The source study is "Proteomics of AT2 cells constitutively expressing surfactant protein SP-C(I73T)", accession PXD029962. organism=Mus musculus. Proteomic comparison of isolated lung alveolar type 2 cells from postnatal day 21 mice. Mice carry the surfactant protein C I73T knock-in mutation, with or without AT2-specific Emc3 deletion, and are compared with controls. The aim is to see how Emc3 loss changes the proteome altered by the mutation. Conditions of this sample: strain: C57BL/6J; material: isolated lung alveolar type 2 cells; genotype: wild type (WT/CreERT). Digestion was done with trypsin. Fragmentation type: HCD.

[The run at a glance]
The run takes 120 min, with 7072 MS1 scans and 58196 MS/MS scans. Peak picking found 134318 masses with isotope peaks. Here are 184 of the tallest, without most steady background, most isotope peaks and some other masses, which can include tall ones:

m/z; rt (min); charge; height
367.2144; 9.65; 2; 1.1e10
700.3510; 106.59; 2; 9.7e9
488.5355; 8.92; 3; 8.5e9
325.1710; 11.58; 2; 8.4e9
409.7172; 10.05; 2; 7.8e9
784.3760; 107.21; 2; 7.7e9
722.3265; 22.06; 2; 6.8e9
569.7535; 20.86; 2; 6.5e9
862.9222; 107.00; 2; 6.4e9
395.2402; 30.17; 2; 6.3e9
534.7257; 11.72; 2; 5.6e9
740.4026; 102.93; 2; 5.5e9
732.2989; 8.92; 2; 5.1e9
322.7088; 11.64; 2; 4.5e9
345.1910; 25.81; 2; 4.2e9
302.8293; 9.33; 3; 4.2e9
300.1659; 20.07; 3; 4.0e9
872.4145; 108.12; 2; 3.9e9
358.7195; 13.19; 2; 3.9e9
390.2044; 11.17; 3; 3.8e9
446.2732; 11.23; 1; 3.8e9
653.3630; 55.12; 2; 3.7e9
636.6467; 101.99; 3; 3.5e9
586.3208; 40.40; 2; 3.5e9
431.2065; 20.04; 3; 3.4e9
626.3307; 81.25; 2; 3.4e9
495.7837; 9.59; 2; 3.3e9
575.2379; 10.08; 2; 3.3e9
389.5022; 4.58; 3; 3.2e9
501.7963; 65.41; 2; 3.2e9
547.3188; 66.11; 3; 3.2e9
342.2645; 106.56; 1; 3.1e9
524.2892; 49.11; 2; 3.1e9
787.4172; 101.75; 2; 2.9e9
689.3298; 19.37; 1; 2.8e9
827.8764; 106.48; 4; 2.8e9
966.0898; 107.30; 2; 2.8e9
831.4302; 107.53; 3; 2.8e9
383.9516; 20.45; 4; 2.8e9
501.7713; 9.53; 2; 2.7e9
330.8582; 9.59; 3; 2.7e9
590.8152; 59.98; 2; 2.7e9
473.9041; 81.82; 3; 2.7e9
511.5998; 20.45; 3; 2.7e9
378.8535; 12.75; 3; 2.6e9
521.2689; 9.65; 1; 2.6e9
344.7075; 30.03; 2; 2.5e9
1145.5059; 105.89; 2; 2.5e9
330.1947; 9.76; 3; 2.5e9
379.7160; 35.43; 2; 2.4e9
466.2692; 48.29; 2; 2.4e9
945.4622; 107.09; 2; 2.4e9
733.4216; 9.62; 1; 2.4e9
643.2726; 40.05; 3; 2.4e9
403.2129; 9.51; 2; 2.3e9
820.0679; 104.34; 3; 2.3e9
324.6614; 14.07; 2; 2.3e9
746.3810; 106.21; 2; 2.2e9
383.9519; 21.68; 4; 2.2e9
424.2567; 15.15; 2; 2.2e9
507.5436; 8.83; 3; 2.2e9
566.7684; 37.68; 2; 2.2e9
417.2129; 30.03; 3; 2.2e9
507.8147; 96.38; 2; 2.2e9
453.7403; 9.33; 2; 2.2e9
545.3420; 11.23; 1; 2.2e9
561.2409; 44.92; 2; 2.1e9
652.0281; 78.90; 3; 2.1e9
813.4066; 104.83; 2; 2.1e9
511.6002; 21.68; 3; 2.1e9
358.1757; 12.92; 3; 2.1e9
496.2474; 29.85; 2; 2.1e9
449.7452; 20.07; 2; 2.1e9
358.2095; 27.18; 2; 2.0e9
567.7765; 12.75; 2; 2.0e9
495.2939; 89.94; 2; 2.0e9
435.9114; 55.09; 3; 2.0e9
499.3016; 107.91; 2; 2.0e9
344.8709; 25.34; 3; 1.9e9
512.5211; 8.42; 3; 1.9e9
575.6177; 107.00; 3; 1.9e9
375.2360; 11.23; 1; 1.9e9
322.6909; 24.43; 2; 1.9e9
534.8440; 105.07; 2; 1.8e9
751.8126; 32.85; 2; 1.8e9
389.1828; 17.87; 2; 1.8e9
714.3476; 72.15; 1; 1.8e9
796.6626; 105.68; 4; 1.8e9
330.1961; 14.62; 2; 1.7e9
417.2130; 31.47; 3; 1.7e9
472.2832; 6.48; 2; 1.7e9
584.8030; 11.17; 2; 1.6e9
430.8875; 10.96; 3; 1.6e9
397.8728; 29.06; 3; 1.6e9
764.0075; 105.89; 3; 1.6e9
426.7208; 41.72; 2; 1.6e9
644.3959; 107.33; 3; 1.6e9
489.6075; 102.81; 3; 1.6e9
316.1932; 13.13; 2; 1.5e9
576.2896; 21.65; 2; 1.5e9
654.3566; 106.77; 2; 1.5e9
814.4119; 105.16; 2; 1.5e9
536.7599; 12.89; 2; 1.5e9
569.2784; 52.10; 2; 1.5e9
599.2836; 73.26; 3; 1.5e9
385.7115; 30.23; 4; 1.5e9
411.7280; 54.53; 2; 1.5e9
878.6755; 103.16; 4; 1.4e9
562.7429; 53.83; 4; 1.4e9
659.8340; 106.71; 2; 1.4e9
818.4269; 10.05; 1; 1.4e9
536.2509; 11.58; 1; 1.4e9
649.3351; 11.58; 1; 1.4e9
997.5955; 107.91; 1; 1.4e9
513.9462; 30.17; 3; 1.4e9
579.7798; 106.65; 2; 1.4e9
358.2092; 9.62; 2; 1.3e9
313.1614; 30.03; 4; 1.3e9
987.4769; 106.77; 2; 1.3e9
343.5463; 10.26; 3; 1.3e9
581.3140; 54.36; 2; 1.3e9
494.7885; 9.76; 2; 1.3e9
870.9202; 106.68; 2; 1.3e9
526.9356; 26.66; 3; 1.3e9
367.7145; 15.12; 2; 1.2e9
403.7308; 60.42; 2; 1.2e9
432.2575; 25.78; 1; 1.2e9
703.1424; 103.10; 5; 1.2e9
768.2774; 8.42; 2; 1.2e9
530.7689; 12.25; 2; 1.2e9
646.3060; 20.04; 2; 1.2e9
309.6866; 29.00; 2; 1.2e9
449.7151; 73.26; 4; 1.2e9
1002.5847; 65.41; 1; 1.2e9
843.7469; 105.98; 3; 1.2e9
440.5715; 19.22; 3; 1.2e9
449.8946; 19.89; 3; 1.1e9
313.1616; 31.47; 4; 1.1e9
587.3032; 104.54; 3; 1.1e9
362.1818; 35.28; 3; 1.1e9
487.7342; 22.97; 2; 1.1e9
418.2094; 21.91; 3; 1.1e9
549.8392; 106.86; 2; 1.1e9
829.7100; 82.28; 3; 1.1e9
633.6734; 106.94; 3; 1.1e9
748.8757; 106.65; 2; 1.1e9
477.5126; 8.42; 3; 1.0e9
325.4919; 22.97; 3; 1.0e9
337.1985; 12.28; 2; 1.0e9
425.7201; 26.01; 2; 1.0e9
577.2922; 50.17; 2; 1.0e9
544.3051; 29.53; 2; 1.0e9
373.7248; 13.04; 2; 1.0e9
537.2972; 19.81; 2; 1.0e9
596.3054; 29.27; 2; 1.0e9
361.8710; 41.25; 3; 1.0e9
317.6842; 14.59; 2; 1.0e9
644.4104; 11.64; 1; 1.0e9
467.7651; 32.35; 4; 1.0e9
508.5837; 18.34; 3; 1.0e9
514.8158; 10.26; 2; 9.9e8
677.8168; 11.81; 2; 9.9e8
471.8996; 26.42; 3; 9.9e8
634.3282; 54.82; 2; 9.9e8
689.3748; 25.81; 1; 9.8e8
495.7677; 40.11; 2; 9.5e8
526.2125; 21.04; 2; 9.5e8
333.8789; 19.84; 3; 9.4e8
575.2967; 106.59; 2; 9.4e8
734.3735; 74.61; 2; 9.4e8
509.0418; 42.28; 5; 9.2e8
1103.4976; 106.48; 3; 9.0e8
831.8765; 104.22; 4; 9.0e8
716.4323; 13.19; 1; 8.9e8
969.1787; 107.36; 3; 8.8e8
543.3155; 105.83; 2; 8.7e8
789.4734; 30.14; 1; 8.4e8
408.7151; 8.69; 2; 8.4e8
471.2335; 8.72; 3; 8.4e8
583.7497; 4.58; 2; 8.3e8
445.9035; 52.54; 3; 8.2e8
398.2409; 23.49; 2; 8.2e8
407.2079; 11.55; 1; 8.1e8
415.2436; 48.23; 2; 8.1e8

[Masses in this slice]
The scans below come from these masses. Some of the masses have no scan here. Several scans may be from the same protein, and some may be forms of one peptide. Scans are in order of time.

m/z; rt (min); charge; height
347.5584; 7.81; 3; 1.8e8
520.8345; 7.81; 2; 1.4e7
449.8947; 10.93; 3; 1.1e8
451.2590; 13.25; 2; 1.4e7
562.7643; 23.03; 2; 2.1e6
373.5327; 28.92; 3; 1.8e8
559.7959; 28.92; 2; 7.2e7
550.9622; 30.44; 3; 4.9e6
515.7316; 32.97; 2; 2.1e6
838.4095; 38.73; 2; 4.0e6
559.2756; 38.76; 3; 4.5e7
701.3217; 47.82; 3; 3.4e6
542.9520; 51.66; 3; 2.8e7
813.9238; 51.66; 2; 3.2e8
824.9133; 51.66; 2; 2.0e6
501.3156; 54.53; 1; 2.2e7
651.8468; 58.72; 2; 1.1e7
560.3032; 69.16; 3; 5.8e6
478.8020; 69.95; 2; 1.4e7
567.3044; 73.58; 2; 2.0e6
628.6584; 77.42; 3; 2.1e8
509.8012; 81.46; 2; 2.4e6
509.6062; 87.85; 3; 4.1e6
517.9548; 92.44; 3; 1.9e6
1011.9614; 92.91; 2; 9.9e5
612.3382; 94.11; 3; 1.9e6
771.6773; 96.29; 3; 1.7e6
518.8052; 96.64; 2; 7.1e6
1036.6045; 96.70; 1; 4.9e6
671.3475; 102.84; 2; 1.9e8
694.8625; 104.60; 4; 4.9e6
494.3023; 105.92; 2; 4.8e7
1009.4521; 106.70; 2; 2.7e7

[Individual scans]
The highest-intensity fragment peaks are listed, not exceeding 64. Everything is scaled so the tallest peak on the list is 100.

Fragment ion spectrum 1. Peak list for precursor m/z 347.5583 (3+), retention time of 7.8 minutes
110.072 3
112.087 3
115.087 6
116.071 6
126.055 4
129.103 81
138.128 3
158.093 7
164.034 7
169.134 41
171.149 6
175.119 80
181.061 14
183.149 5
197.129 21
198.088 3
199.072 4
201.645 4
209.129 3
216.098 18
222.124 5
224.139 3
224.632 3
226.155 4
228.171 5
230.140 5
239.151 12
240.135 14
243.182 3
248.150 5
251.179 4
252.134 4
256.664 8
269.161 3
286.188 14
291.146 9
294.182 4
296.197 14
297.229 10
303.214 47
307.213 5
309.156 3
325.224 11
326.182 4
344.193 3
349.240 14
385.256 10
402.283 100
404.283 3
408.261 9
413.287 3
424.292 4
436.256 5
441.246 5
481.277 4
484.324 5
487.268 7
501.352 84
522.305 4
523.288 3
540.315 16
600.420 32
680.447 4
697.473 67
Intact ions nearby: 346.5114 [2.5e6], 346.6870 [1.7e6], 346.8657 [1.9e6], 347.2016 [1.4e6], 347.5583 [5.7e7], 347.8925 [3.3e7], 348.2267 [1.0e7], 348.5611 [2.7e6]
Ion assignments:
mz,ion
402.283,y3
501.352,y4
175.119,y1
697.473,y6
303.214,y2
169.134,internal-PV-CO
600.420,y5
197.129,internal-PV
216.098,b2
540.315,b5
286.188,y2-NH3
349.240,y6++
296.197,internal-PVV
325.224,internal-KPV
385.256,y3-NH3
158.093,y1-NH3
441.246,b4
484.324,y4-NH3
228.171,internal-VK
226.155,internal-KP
522.305,b5-H2O
199.072,b2-NH3
251.179,y4++
424.292,internal-KPVV
680.447,y6-NH3
201.645,y3++
326.182,b3-H2O
413.287,y7++
344.193,b3
112.087,imm R-NH3
523.288,b5-NH3
198.088,b2-H2O
Sequence: SQKPVVVKR
Estimated probability: 99%
From: Large ribosomal subunit protein eL28 (Rpl28, P41105)

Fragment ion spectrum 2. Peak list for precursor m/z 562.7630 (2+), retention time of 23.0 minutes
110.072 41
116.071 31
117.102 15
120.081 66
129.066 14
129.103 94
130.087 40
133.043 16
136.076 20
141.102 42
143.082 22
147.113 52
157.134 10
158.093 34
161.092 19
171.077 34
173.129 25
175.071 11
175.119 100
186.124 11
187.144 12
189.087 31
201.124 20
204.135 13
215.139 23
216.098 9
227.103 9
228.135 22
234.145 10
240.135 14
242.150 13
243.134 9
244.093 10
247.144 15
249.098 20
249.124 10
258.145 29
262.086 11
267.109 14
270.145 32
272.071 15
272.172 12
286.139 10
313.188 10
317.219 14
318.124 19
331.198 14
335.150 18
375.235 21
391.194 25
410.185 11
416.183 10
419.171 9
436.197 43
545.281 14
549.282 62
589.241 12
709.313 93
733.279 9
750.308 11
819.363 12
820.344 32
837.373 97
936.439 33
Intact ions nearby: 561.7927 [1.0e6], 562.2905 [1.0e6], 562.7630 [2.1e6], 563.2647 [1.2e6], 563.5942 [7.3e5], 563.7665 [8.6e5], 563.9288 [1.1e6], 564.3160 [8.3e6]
Ion assignments:
mz,ion
175.119,y1
837.373,y6
709.313,y5
549.282,y4
436.197,y3
158.093,y1-NH3
171.077,b2-H2O
936.439,y7
820.344,y6-NH3
270.145,b3-H2O
189.087,b2
173.129,internal-TV-CO
215.139,internal-LT
228.135,internal-VQ
201.124,internal-TV
161.092,a2
318.124,y2-NH3
335.150,y2
133.043,imm C(cam)
819.363,y6-H2O
187.144,internal-LT-CO
262.086,internal-TC(cam)
410.185,y6-H2O++
419.171,y3-NH3
Sequence: STVQC(cam)LTC(cam)R
Estimated probability: 99%
From: Ubiquitin carboxyl-terminal hydrolase 8 (Usp8, Q80U87)

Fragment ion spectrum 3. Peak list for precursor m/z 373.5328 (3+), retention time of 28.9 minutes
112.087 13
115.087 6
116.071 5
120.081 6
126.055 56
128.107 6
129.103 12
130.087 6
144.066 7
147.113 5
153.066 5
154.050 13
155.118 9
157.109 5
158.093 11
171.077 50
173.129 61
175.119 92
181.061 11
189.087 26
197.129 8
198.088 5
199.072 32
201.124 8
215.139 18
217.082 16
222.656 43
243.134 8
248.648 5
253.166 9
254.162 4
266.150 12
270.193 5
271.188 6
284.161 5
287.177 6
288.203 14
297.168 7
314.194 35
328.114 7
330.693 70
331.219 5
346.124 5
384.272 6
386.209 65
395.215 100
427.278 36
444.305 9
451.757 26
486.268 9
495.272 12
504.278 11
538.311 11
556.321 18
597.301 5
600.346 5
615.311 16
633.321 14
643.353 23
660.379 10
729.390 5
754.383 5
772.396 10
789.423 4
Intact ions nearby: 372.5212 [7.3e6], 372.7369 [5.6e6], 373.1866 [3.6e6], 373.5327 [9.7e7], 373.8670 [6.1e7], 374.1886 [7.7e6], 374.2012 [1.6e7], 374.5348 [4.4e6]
Ion assignments:
mz,ion
395.215,y6++
175.119,y1
330.693,y5++
386.209,y6-H2O++
173.129,internal-SI-CO
222.656,y3++
427.278,y3-NH3
314.194,y2-NH3
199.072,b2-H2O
451.757,y7++
189.087,a2
643.353,y5-NH3
215.139,internal-IE-CO
556.321,y4-NH3
217.082,b2
112.087,imm R-NH3
495.272,y8++
158.093,y1-NH3
772.396,y6-NH3
660.379,y5
486.268,y8-H2O++
444.305,y3
243.134,internal-IE
201.124,internal-SI
328.114,internal-ESE-H2O
287.177,y4++
331.219,y2
157.109,y1-H2O
346.124,internal-ESE
270.193,internal-IR
789.423,y6
Sequence: ESIESEIRR
Estimated probability: 99%
From: Transitional endoplasmic reticulum ATPase (Vcp, Q01853)

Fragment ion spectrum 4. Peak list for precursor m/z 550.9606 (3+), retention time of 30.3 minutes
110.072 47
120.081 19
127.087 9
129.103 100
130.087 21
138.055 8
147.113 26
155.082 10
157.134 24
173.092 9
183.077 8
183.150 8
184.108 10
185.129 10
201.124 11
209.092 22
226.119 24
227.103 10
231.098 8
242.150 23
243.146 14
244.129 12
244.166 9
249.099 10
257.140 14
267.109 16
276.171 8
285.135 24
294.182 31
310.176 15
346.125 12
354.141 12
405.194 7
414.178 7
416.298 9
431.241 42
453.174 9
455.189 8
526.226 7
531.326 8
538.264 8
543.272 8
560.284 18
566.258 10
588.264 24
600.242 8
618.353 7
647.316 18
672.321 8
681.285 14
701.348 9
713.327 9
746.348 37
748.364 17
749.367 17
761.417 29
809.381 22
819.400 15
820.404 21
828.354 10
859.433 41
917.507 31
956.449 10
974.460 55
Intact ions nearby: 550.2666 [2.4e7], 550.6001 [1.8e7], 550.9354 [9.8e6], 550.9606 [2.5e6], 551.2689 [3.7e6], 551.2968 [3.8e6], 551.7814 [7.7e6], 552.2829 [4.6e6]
Ion assignments:
mz,ion
129.103,y1-H2O
761.417,y13++
147.113,y1
130.087,y1-NH3
173.092,a2
244.166,y2
183.077,b2-H2O
618.353,y10++
Sequence: EATNPPIIQEEK(cam)PK
Estimated probability: 30%
Close rivals: FPLKRPRYEDSDK (confidence 10%)
From: Protein disulfide-isomerase A3 (Pdia3, P27773), if the peptide is right

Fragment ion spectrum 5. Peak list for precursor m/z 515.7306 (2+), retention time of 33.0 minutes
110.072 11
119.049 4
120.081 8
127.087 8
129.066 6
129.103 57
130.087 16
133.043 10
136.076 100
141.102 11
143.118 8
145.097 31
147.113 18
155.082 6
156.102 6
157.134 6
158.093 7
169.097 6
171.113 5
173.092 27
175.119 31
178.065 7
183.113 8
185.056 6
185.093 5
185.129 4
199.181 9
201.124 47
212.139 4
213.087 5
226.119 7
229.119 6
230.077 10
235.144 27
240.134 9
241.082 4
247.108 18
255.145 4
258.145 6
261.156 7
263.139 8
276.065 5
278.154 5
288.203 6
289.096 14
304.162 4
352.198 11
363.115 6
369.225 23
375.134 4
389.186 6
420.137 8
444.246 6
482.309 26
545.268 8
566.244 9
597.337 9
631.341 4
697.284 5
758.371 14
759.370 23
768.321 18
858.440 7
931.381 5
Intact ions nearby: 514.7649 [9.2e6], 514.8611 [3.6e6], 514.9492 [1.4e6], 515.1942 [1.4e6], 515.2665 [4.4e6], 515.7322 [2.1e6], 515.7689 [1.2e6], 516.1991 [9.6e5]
Ion assignments:
mz,ion
136.076,imm Y
129.103,y1-H2O
235.144,a2
768.321,y6
147.113,y1
130.087,y1-NH3
133.043,imm C(cam)
566.244,y4
420.137,internal-MC(cam)Q
263.139,b2
389.186,y3-NH3
363.115,internal-AMC(cam)
931.381,y7
697.284,y5
278.154,y2
Sequence: VYAMC(cam)QMK
Estimated probability: 99%
From: SEC24 homolog B, COPII coat complex component (Sec24b, Q80ZX0)

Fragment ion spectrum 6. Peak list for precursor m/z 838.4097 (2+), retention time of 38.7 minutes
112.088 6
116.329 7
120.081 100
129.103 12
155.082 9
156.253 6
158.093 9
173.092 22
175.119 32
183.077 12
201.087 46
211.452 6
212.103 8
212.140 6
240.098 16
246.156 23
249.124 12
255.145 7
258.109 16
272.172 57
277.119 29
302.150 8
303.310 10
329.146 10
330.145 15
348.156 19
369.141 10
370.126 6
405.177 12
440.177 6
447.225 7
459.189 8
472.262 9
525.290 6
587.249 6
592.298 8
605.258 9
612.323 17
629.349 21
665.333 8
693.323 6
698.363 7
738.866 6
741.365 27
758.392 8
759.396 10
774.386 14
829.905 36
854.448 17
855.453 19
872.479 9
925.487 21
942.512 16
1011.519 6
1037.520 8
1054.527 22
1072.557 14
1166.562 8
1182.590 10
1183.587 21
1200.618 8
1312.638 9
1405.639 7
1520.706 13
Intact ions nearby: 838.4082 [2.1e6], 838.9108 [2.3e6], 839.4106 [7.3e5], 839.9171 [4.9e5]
Ion assignments:
mz,ion
120.081,imm F
272.172,y2
201.087,b2
175.119,y1
277.119,internal-FE
741.365,y6-NH3
1054.527,y9-NH3
173.092,a2
925.487,y8-NH3
629.349,y5
348.156,b3
855.453,y7-NH3 isotope
854.448,y7-NH3
612.323,y5-NH3
240.098,internal-EQ-H2O
258.109,internal-EQ
942.512,y8
330.145,b3-H2O
183.077,b2-H2O
249.124,internal-FE-CO
405.177,internal-FEQ
1182.590,y10-NH3
329.146,internal-QEA
158.093,y1-NH3
605.258,b5
758.392,y6
459.189,b4-H2O
255.145,y2-NH3
112.088,imm R-NH3
587.249,b5-H2O
525.290,y4-NH3
Sequence: EAFEQEAIESNRPR
Estimated probability: 99%
From: Acidic mammalian chitinase (Chia, Q91XA9)

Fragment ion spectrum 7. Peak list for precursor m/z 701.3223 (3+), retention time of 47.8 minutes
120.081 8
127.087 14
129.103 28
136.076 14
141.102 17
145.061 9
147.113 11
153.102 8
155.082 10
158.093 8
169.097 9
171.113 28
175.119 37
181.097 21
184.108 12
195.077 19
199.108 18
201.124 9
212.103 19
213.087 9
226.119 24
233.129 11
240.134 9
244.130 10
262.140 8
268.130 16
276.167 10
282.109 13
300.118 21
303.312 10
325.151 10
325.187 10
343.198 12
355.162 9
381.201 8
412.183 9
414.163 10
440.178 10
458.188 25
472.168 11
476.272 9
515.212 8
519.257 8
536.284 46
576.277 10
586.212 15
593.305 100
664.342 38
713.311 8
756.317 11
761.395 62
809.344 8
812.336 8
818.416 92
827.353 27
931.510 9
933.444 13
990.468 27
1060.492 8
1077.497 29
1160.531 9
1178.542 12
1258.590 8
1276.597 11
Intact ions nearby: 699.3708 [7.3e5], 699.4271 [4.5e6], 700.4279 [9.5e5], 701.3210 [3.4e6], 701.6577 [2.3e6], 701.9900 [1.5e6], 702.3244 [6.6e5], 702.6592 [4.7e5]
Ion assignments:
mz,ion
593.305,y5
818.416,y8
761.395,y7
536.284,y4
664.342,y6
175.119,y1
1077.497,y11
171.113,internal-GI
827.353,b9
990.468,y10
458.188,internal-PTSGD
226.119,internal-GAP
300.118,internal-PSD
181.097,internal-PT-H2O
195.077,b2-NH3
212.103,b2
199.108,internal-PT
141.102,internal-AP-CO
586.212,b6
136.076,imm Y
127.087,internal-GP-CO
933.444,y9
282.109,b3-NH3
1178.542,y12
184.108,a2
756.317,b8
472.168,internal-PSDN(deam)G
414.163,b4
576.277,y5-NH3
155.082,internal-GP
276.167,y2
169.097,internal-AP
1160.531,y12-H2O
145.061,internal-SG
515.212,internal-PTSGDG
809.344,b9-H2O
158.093,y1-NH3
381.201,y7++
519.257,y4-NH3
Sequence: NPSDN(deam)GIGAPTSGDGPAGPYTR
Estimated probability: 90%
Close rivals: N(deam)PSDNGIGAPTSGDGPAGPYTR (confidence 5%)
From: Acidic mammalian chitinase (Chia, Q91XA9)

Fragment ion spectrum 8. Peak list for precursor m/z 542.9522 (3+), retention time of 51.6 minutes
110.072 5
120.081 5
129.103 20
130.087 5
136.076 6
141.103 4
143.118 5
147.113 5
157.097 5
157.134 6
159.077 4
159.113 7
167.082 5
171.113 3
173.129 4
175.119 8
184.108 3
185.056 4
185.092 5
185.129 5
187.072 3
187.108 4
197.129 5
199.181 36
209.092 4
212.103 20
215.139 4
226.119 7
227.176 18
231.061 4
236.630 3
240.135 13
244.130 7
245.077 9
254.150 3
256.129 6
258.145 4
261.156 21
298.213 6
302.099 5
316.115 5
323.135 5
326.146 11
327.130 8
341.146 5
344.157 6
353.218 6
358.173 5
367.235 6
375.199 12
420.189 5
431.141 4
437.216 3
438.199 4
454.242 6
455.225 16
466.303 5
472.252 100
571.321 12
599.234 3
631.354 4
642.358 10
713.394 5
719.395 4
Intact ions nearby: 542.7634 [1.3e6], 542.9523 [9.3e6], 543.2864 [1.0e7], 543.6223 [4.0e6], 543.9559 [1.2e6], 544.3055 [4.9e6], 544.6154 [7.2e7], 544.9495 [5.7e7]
Ion assignments:
mz,ion
472.252,y4
199.181,a2
261.156,y2
212.103,internal-PN
129.103,y1-H2O
227.176,b2
455.225,y4-NH3
240.135,internal-ASV-H2O
375.199,y3
571.321,y5
326.146,internal-PNN
642.358,y6
245.077,internal-DE
244.130,y2-NH3
159.113,internal-SV-CO
298.213,b3
454.242,y4-H2O
157.134,internal-IA-CO
367.235,b4-H2O
147.113,y1
185.129,internal-IA
130.087,y1-NH3
302.099,internal-ADD
713.394,y7
197.129,internal-VP
466.303,b5-H2O
316.115,internal-DEA
143.118,internal-VA-CO
358.173,y3-NH3
258.145,internal-ASV
231.061,internal-DD
431.141,internal-ADDE
159.077,internal-AS
187.108,internal-SV
184.108,internal-PN-CO
187.072,internal-AD
236.630,y4++
171.113,internal-VA
Sequence: LIASVADDEAAVPNNK
Estimated probability: 99%
From: L-lactate dehydrogenase B chain (Ldhb, P16125)

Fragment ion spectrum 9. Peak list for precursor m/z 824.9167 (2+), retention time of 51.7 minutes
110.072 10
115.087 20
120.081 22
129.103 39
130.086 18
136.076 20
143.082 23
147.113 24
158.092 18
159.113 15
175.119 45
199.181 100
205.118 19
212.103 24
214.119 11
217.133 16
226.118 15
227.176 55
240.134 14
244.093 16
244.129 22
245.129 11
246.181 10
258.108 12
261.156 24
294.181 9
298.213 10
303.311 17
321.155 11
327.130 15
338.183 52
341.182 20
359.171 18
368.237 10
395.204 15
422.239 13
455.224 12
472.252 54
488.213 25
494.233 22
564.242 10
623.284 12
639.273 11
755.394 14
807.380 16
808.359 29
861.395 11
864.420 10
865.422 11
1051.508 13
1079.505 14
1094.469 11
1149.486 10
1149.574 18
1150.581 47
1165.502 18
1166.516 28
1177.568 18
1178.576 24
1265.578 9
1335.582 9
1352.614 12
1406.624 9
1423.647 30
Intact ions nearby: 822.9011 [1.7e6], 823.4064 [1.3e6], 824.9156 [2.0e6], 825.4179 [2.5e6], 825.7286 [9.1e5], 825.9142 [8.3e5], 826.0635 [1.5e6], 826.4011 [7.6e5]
Compared with scan 8, this peptide measures about 21.98 Da heavier. Shared peaks include that scan's b2, b3, y1, y2 and y4.
Ion assignments:
mz,ion
199.181,a2
227.176,b2
472.252,y4
129.103,y1-H2O
147.113,y1
1178.576,b12 isotope
261.156,y2
244.129,y2-NH3
1165.502,y11
1149.574,a12
1177.568,b12
130.086,y1-NH3
455.224,y4-NH3
1094.469,y10
865.422,y8 isotope
864.420,y8
298.213,b3
Sequence: LIASVADDEAAVPNNK with a sodium ion in place of a proton (+21.982 Da) (unlocalised)
Estimated probability: 90%
From: L-lactate dehydrogenase B chain (Ldhb, P16125)

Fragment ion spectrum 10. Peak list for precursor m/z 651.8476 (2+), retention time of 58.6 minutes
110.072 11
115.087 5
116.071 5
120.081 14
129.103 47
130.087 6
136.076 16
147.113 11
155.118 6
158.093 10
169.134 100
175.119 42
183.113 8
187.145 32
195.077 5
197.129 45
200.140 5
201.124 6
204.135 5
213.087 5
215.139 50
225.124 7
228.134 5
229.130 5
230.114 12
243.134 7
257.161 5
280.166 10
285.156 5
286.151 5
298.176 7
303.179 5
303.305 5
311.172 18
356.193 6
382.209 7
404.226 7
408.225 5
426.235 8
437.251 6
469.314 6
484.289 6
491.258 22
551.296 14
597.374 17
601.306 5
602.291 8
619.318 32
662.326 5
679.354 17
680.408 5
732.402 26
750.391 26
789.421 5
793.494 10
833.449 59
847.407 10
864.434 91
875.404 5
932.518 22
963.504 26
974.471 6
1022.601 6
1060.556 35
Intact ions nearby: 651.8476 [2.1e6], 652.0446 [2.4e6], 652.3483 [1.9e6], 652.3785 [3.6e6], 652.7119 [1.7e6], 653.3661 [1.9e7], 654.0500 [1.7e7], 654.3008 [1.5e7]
Ion assignments:
mz,ion
864.434,y7
215.139,a2
175.119,y1
1060.556,y9
750.391,y6
963.504,y8
311.172,internal-PVN
679.354,y5
136.076,imm Y
551.296,y4
158.093,y1-NH3
847.407,y7-NH3
382.209,internal-PVNA
225.124,b2-H2O
243.134,b2
437.251,y3
285.156,internal-VNA
257.161,y2-NH3
662.326,y5-NH3
Sequence: ELPVNAQNYVR
Estimated probability: 99%
From: Adenylosuccinate synthetase isozyme 2 (Adss2, P46664)

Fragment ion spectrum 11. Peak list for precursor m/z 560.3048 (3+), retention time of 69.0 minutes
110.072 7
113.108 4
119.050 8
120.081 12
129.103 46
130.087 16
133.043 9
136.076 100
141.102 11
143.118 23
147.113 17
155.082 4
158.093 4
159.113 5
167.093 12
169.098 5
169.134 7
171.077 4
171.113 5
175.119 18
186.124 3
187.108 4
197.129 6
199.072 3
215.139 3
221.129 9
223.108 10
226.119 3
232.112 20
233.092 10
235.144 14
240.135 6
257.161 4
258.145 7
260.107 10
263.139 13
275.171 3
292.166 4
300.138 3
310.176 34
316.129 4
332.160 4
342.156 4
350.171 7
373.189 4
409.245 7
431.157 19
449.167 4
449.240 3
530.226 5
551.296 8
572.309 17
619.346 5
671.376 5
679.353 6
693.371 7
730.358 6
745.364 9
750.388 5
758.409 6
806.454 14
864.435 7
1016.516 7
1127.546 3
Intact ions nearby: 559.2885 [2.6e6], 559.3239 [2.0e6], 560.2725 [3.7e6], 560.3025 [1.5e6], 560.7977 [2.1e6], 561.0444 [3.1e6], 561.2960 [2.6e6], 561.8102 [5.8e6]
Relative to scan 10, the neutral mass is about 376.21 Da heavier. The peaks in common include that scan's y1, y4, y5, y6 and y7. Shifted by that mass: that scan's b2 to 619.346 (b5 here).
Ion assignments:
mz,ion
136.076,imm Y
310.176,b5++
175.119,y1
120.081,imm F
221.129,a2
551.296,y4
864.435,y7
679.353,y5
619.346,b5
750.388,y6
158.093,y1-NH3
257.161,y2-NH3
Sequence: TFKELPVNAQNYVR
Estimated probability: 90%
From: Adenylosuccinate synthetase isozyme 2 (Adss2, P46664)

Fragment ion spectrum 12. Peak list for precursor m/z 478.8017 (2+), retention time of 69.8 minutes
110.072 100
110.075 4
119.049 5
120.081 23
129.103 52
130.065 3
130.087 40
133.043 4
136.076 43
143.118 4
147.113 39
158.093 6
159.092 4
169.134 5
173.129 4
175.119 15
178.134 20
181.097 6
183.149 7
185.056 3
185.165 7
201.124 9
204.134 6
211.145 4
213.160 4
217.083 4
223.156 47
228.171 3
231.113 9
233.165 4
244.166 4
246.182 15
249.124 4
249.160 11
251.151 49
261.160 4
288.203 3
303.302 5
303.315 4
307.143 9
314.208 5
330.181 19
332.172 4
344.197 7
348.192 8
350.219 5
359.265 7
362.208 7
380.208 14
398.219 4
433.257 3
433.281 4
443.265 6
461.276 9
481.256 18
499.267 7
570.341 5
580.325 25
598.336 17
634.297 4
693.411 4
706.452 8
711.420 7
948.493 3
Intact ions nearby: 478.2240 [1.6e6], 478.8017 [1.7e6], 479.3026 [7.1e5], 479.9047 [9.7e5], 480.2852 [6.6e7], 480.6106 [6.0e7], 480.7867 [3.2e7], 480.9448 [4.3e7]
Ion assignments:
mz,ion
110.072,imm H
129.103,y1-H2O
251.151,b2
223.156,a2
130.087,y1-NH3
147.113,y1
580.325,b5-H2O
120.081,imm F
330.181,internal-FTV-H2O
481.256,b4-H2O
598.336,b5
246.182,y2
380.208,b3-H2O
461.276,internal-LFTV
231.113,internal-FT-H2O
201.124,internal-TV
706.452,y6
348.192,internal-FTV
344.197,internal-LFT-H2O
711.420,b6
499.267,b4
359.265,y3
362.208,internal-LFT
185.165,internal-VL-CO
570.341,a5
314.208,internal-TVL
693.411,b6-H2O
249.124,internal-FT
398.219,b3
213.160,internal-VL
261.160,internal-LF
173.129,internal-TV-CO
233.165,internal-LF-CO
228.171,y2-H2O
Sequence: HLFTVLVK
Estimated probability: 99%
From: Acidic mammalian chitinase (Chia, Q91XA9)

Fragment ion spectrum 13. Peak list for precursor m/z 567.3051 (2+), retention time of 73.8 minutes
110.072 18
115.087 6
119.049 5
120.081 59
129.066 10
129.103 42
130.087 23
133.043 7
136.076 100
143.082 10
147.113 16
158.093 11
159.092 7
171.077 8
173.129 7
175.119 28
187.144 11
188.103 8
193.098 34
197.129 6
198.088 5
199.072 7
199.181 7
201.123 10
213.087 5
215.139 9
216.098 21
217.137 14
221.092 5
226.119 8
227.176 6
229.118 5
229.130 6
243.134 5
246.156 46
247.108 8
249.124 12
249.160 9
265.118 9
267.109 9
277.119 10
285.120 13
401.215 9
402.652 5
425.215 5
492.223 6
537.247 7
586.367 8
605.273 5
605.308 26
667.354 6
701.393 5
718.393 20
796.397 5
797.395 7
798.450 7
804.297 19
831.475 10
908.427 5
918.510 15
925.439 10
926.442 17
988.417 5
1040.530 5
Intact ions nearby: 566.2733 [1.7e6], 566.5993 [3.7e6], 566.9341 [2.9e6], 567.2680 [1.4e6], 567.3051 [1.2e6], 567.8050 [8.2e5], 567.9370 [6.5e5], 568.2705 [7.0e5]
Ion assignments:
mz,ion
246.156,y2
175.119,y1
605.308,y5
216.098,b2
718.393,y6
918.510,y8
285.120,b3-H2O
158.093,y1-NH3
831.475,y7
188.103,a2
199.072,b2-NH3
492.223,y4
229.130,y2-NH3
198.088,b2-H2O
Sequence: NTSLIIMDAR
Estimated probability: 99%
From: Ubiquitin carboxyl-terminal hydrolase 8 (Usp8, Q80U87)
Probably co-isolated: GYFEYIEENKYSR [z=3] - b2 221.092, y3 425.215, y5 667.354, y6 796.397, y7 925.439

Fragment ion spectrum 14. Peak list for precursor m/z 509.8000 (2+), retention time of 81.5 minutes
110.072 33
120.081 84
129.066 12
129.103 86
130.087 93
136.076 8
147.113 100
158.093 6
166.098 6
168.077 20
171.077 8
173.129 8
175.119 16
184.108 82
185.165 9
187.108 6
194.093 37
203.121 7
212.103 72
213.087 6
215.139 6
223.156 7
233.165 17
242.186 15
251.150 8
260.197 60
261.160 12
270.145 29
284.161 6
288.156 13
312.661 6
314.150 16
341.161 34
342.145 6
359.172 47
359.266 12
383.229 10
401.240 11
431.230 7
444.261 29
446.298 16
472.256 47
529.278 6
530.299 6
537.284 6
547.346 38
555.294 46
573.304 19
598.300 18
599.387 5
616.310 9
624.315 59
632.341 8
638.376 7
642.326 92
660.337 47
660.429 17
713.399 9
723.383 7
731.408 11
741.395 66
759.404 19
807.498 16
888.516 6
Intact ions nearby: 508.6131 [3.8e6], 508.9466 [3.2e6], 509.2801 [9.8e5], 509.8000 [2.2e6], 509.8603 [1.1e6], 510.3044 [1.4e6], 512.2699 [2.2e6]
Ion assignments:
mz,ion
147.113,y1
130.087,y1-NH3
642.326,b6-H2O
129.103,y1-H2O
120.081,imm F
184.108,a2
212.103,b2
741.395,b7-H2O
260.197,y2
359.172,b3
472.256,b4
660.337,b6
555.294,b5-H2O
547.346,y5
194.093,b2-H2O
341.161,b3-H2O
270.145,internal-TSV-H2O
444.261,a4
573.304,b5
759.404,b7
660.429,y6
233.165,internal-FI-CO
807.498,y7
446.298,y4
242.186,y2-H2O
288.156,internal-TSV
261.160,internal-FI
359.266,y3
731.408,a7
401.240,internal-ITSV
632.341,a6
187.108,internal-SV
342.145,b3-NH3
215.139,y4-NH3++
Sequence: QT(-h2o)FITSVIK
Estimated probability: 90%
From: Acidic mammalian chitinase (Chia, Q91XA9)

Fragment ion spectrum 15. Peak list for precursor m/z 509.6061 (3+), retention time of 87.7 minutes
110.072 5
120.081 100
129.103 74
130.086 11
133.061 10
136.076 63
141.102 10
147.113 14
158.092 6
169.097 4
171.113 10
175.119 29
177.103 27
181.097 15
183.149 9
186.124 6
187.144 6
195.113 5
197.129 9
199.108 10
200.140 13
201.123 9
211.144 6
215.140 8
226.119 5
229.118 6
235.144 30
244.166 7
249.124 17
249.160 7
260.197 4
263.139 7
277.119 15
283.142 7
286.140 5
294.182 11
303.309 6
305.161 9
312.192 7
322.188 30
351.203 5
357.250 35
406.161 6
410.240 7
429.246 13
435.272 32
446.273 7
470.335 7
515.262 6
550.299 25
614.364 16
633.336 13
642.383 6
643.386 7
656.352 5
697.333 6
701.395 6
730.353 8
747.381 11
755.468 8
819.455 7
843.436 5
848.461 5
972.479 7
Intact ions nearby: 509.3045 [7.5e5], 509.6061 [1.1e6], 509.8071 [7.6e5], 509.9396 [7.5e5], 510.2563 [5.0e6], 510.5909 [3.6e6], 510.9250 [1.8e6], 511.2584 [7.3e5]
Ion assignments:
mz,ion
120.081,imm F
129.103,y1-H2O
136.076,imm Y
177.103,a2
614.364,y5
147.113,y1
429.246,y3-NH3
294.182,internal-PTI-H2O
130.086,y1-NH3
283.142,internal-PAN
312.192,internal-PTI
446.273,y3
701.395,y6
351.203,y6++
848.461,y7
Sequence: GFPTIYFSPANK(cam)K
Estimated probability: 40%
From: Protein disulfide-isomerase A3 (Pdia3, P27773), if the peptide is right

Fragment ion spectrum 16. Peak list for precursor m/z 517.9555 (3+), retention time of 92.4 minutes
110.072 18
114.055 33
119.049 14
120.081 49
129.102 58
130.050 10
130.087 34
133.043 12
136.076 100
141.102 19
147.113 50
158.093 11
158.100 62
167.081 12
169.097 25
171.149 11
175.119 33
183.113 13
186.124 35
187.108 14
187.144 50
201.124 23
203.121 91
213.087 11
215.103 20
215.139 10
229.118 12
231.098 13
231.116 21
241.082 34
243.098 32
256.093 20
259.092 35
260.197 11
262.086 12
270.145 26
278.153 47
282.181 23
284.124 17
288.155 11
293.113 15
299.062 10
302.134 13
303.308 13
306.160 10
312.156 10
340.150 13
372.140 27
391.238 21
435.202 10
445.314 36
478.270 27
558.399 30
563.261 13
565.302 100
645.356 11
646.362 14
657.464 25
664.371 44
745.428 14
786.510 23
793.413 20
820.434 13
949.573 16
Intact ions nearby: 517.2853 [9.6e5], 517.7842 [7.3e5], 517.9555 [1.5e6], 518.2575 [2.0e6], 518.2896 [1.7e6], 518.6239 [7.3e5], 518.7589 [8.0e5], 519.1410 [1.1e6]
Ion assignments:
mz,ion
136.076,imm Y
203.121,a2
129.102,y1-H2O
147.113,y1
445.314,y3
130.087,y1-NH3
558.399,y4
657.464,y5
786.510,y6
231.116,b2
284.124,internal-VDS-H2O
949.573,y7
302.134,internal-VDS
260.197,y2
Sequence: MVVDSAYEVIK(cam)LK
Estimated probability: 90%
From: L-lactate dehydrogenase B chain (Ldhb, P16125)

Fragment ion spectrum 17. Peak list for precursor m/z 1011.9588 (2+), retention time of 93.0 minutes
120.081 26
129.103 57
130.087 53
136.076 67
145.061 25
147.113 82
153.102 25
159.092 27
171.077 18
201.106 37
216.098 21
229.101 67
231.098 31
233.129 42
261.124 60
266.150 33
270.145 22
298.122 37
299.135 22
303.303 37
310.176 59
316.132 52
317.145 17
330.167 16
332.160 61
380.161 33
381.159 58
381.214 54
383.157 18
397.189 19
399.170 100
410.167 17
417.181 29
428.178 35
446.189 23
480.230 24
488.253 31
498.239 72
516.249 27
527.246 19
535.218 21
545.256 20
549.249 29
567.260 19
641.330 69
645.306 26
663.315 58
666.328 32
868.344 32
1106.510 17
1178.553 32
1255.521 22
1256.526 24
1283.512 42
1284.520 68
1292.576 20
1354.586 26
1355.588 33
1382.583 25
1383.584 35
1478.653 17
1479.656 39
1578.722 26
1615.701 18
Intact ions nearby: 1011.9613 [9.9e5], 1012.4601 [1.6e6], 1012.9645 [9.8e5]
Ion assignments:
mz,ion
147.113,y1
641.330,y5
136.076,imm Y
332.160,internal-PYA
310.176,y2
129.103,y1-H2O
381.214,y3
130.087,y1-NH3
1283.512,b12
428.178,b5-H2O
1383.584,b13 isotope
1355.588,a13 isotope
516.249,internal-TEVW
159.092,imm W
1354.586,a13
145.061,b2
1382.583,b13
1256.526,a12 isotope
446.189,b5
299.135,b4-H2O
1255.521,a12
216.098,b3
1292.576,y11
545.256,b6
527.246,b6-H2O
317.145,b4
1106.510,y9
1478.653,y12
330.167,internal-TEV
Sequence: SGATEVWDASQEVPYAYK with a sodium ion in place of a proton (+21.982 Da) (unlocalised)
Estimated probability: 90%
From: Acidic mammalian chitinase (Chia, Q91XA9)

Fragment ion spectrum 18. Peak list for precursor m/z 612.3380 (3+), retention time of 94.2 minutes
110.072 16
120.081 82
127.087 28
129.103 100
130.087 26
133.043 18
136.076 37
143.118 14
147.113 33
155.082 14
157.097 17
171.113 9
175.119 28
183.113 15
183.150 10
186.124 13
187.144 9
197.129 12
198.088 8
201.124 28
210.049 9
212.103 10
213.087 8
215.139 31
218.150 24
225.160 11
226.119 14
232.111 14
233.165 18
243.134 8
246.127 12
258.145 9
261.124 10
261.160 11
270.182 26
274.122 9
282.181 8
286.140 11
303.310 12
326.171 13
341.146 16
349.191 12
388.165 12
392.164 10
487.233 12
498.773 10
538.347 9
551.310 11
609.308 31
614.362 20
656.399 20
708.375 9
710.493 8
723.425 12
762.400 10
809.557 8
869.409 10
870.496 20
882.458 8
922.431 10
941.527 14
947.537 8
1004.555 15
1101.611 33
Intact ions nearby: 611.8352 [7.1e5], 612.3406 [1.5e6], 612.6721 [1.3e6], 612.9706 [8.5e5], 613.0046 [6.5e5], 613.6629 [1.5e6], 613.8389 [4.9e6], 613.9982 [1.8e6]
Ion assignments:
mz,ion
129.103,a2
120.081,imm F
136.076,imm Y
1101.611,y10
147.113,y1
201.124,y2-NH3
130.087,y1-NH3
270.182,b3
218.150,y2
133.043,imm C(cam)
157.097,b2
1004.555,y9
551.310,y10++
947.537,y8
Sequence: GVLFYGPPGC(cam)GK(cam)TLLAK
Estimated probability: 35%
From: Transitional endoplasmic reticulum ATPase (Vcp, Q01853), if the peptide is right

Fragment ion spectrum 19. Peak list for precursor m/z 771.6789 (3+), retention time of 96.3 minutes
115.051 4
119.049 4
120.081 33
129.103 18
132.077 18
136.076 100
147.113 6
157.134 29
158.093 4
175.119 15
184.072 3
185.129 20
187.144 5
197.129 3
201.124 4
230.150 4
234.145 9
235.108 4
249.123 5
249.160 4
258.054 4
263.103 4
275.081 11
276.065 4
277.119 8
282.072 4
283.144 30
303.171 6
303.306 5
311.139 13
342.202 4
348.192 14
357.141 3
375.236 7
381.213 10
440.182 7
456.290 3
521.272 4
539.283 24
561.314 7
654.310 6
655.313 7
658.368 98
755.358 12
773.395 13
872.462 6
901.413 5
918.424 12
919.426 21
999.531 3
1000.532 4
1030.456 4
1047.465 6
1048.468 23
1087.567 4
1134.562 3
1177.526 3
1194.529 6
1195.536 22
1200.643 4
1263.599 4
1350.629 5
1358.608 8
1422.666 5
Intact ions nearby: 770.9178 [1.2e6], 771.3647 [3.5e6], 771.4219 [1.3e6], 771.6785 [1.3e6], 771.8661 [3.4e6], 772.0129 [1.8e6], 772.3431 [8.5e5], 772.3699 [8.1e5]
Ion assignments:
mz,ion
658.368,y5
120.081,imm F
175.119,y1
773.395,y6
275.081,b2
375.236,y3
561.314,y4
872.462,y7
1350.629,y11
258.054,b2-NH3
158.093,y1-NH3
1263.599,y10
1134.562,y9
Sequence: NC(cam)DSDATKASEDFVDPWTVR
Estimated probability: 99%
From: Tryptophan--tRNA ligase, cytoplasmic (Wars1, P32921)
Probably co-isolated: ALYFEYTDGTFSK [z=2] - y1 147.113, b2 185.129, y2 234.145, b3 348.192, y3 381.213, y5 539.283, y6 654.310, y7 755.358, y8 918.424, y9 1047.465, y10 1194.529

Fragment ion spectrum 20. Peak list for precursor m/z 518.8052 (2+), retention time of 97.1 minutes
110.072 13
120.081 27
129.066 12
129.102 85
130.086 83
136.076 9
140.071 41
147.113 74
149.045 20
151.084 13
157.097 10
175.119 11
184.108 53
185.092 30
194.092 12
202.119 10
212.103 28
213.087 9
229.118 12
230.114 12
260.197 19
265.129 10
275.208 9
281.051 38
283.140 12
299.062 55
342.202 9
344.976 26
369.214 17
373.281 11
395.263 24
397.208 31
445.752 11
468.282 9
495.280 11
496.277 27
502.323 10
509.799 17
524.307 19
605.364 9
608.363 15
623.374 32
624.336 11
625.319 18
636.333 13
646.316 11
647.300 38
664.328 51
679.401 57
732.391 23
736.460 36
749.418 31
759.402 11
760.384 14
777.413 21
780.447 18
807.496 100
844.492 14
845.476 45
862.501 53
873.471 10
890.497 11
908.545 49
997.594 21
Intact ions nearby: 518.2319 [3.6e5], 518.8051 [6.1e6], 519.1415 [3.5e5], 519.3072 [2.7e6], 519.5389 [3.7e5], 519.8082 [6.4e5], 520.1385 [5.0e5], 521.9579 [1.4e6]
Relative to scan 14, the neutral mass is about 18.01 Da heavier. Recurring here: that scan's y1, y2 and y7. Moved by the same mass: scan 14's b2 to 230.114, b7 to 777.413.
Ion assignments:
mz,ion
807.496,y7
129.102,y1-H2O
130.086,y1-NH3
147.113,y1
862.501,a8
908.545,y8
749.418,a7
212.103,b2-H2O
120.081,imm F
777.413,b7
260.197,y2
509.799,p-H2O++
760.384,b7-NH3
230.114,b2
890.497,b8
759.402,b7-H2O
873.471,b8-NH3
202.119,a2
213.087,b2-NH3
Sequence: QTFITSVIK
Estimated probability: 90%
From: Acidic mammalian chitinase (Chia, Q91XA9)

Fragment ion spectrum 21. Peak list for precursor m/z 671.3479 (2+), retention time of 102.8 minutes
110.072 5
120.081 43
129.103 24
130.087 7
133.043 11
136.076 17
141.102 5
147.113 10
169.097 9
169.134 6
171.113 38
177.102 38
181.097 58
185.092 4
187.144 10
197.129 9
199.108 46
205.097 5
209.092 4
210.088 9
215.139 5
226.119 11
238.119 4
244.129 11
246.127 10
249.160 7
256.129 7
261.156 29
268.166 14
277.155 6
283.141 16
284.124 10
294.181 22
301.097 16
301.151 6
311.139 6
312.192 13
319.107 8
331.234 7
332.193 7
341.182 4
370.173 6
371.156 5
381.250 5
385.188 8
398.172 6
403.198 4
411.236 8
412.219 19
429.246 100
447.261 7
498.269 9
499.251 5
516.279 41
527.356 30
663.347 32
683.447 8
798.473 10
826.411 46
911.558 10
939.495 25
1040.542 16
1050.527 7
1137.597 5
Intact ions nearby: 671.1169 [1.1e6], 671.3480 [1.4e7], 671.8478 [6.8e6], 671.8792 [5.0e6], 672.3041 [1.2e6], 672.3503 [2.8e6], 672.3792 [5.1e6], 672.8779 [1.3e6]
Ion assignments:
mz,ion
429.246,y4
181.097,internal-PT-H2O
826.411,b7
199.108,internal-PT
120.081,imm F
516.279,b5
177.102,a2
171.113,internal-PT-CO
663.347,y6
261.156,y2
939.495,y8
129.103,y1-H2O
294.181,internal-PTI-H2O
412.219,y4-NH3
136.076,imm Y
283.141,internal-PAN
1040.542,y9
312.192,internal-PTI
244.129,y2-NH3
147.113,y1
187.144,internal-TI-CO
169.097,internal-PA
498.269,b5-H2O
197.129,internal-TI-H2O
385.188,b4-H2O
411.236,y4-H2O
332.193,y3
256.129,internal-SPA
249.160,internal-IY-CO
130.087,y1-NH3
398.172,internal-YFS
277.155,internal-IY
311.139,internal-YF
370.173,internal-SPAN
1137.597,y10
499.251,y5-NH3
215.139,internal-TI
141.102,internal-PA-CO
205.097,b2
238.119,internal-SPA-H2O
185.092,internal-SP
403.198,b4
Sequence: GFPTIYFSPANK
Estimated probability: 99%
From: Protein disulfide-isomerase A3 (Pdia3, P27773)

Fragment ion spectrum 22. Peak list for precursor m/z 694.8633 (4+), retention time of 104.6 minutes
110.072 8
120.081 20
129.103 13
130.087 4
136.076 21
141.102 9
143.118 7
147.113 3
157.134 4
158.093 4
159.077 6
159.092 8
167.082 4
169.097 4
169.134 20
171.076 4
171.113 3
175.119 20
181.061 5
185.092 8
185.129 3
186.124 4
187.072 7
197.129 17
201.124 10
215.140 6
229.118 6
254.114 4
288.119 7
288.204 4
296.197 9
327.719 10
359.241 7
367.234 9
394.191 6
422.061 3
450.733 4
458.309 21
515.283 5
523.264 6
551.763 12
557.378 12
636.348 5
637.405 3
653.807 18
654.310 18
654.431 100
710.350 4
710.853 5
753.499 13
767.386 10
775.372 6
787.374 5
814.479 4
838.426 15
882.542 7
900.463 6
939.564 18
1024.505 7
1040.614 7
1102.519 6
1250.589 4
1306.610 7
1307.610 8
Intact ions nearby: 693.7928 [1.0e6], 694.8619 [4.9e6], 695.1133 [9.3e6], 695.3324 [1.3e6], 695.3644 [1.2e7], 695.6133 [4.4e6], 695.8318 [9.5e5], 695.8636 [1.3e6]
Ion assignments:
mz,ion
654.431,y6
458.309,y4
175.119,y1
169.134,internal-VP-CO
120.081,imm F
654.310,b11++ isotope
653.807,b11++
939.564,y9
197.129,internal-VP
753.499,y7
557.378,y5
551.763,b9++
327.719,y6++
201.124,internal-LS
367.234,internal-PVVA
296.197,internal-VPV
1307.610,b11 isotope
110.072,imm H
187.072,internal-GE
288.119,internal-TGE
143.118,internal-GL-CO
359.241,y3
1306.610,b11
882.542,y8
1040.614,y10
1102.519,b9
394.191,b6++
229.118,internal-EV
159.077,internal-TG
900.463,b7
710.853,b12++ isotope
787.374,b6
288.204,y2
710.350,b12++
158.093,y1-NH3
186.124,b1
157.134,internal-AI-CO
450.733,b7++
185.129,internal-AI
637.405,y6-NH3
171.113,internal-GL
Sequence: (cam)-KTFSHELSDFGLESTTGEVPVVAIR
Estimated probability: 45%
Close rivals: K(cam)TFSHELSDFGLESTTGEVPVVAIR (confidence 25%); KTFSH(cam)ELSDFGLESTTGEVPVVAIR (confidence 15%)
From: Protein disulfide-isomerase A3 (Pdia3, P27773)

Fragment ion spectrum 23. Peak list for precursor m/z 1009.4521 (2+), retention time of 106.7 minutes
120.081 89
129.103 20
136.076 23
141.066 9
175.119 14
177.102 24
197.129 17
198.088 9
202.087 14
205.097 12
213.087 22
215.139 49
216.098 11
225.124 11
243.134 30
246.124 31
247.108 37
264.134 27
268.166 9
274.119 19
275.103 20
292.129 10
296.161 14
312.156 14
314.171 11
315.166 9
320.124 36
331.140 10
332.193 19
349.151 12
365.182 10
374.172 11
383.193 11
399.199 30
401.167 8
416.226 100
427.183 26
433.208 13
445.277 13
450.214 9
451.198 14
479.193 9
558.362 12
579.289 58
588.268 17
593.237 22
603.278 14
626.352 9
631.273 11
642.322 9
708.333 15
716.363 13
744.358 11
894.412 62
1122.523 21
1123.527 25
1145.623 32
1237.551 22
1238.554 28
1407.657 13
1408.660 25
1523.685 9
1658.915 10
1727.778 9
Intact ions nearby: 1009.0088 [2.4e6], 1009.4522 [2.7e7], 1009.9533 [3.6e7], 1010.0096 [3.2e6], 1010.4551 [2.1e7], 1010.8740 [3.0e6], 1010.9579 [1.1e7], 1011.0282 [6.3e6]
Ion assignments:
mz,ion
416.226,y4
120.081,imm F
894.412,y7
579.289,y5
320.124,internal-GFD
399.199,y4-NH3
1238.554,y10 isotope
264.134,a2
1123.527,y9 isotope
177.102,internal-GF-CO
136.076,imm Y
1237.551,y10
593.237,b5-H2O
1122.523,y9
275.103,b2-NH3
274.119,b2-H2O
708.333,y6
175.119,y1
1407.657,y12
433.208,internal-FDGL
205.097,internal-GF
349.151,b3
292.129,b2
331.140,b3-H2O
479.193,b4-NH3
401.167,internal-DGLD
Sequence: QYGFDGLDLDWEYPGSR
Estimated probability: 99%
From: Acidic mammalian chitinase (Chia, Q91XA9)

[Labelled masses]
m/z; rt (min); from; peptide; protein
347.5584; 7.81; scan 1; SQKPVVVKR; Rpl28
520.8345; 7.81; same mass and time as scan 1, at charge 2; SQKPVVVKR; Rpl28
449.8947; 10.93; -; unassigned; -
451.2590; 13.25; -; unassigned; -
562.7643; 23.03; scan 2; STVQC(cam)LTC(cam)R; Usp8
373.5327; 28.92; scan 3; ESIESEIRR; Vcp
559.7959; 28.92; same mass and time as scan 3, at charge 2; ESIESEIRR; Vcp
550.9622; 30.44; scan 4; EATNPPIIQEEK(cam)PK (only a guess); Pdia3, if the peptide is right
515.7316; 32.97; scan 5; VYAMC(cam)QMK; Sec24b
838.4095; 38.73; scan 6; EAFEQEAIESNRPR; Chia
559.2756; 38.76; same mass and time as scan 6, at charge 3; EAFEQEAIESNRPR; Chia
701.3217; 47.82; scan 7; NPSDN(deam)GIGAPTSGDGPAGPYTR (site uncertain); Chia
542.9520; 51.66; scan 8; LIASVADDEAAVPNNK; Ldhb
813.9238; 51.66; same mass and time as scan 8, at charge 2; LIASVADDEAAVPNNK; Ldhb
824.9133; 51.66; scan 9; LIASVADDEAAVPNNK with a sodium ion in place of a proton (+21.982 Da) (unlocalised); Ldhb
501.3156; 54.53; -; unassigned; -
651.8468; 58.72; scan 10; ELPVNAQNYVR; Adss2
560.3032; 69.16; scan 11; TFKELPVNAQNYVR; Adss2
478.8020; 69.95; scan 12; HLFTVLVK; Chia
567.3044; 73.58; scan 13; NTSLIIMDAR; Usp8
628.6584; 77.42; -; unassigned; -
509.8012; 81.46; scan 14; QT(-h2o)FITSVIK; Chia
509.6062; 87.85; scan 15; GFPTIYFSPANK(cam)K (only a guess); Pdia3, if the peptide is right
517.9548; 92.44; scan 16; MVVDSAYEVIK(cam)LK; Ldhb
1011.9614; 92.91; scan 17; SGATEVWDASQEVPYAYK with a sodium ion in place of a proton (+21.982 Da) (unlocalised); Chia
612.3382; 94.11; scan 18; GVLFYGPPGC(cam)GK(cam)TLLAK (only a guess); Vcp, if the peptide is right
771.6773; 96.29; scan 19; NC(cam)DSDATKASEDFVDPWTVR; Wars1
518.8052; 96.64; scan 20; QTFITSVIK; Chia
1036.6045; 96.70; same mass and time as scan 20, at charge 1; QTFITSVIK; Chia
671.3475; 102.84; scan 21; GFPTIYFSPANK; Pdia3
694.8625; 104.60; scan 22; (cam)-KTFSHELSDFGLESTTGEVPVVAIR (site uncertain); Pdia3
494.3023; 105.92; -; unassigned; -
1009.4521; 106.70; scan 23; QYGFDGLDLDWEYPGSR; Chia

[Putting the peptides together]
- Scans 2 and 13: 2 peptides of Ubiquitin carboxyl-terminal hydrolase 8 (Usp8, Q80U87). These scans cover residues 196-205 and 894-902 of its 1080 residues.
- Scans 6, 7, 12, 14, 17, 20 and 23: 6 peptides of Acidic mammalian chitinase (Chia, Q91XA9). These scans cover residues 117-125, 129-145, 153-160, 164-177, 275-296 and 312-329 of its 473 residues.
- Scans 8, 9 and 16: 2 peptides of L-lactate dehydrogenase B chain (Ldhb, P16125). These scans cover residues 8-23 and 234-246 of its 334 residues.
- Scans 10 and 11: 2 peptides of Adenylosuccinate synthetase isozyme 2 (Adss2, P46664). These scans cover residues 417-430 of its 456 residues.
- Scans 21 and 22: 2 peptides of Protein disulfide-isomerase A3 (Pdia3, P27773). These scans cover residues 305-329 and 449-460 of its 505 residues. Scans 4 and 15 may belong here too.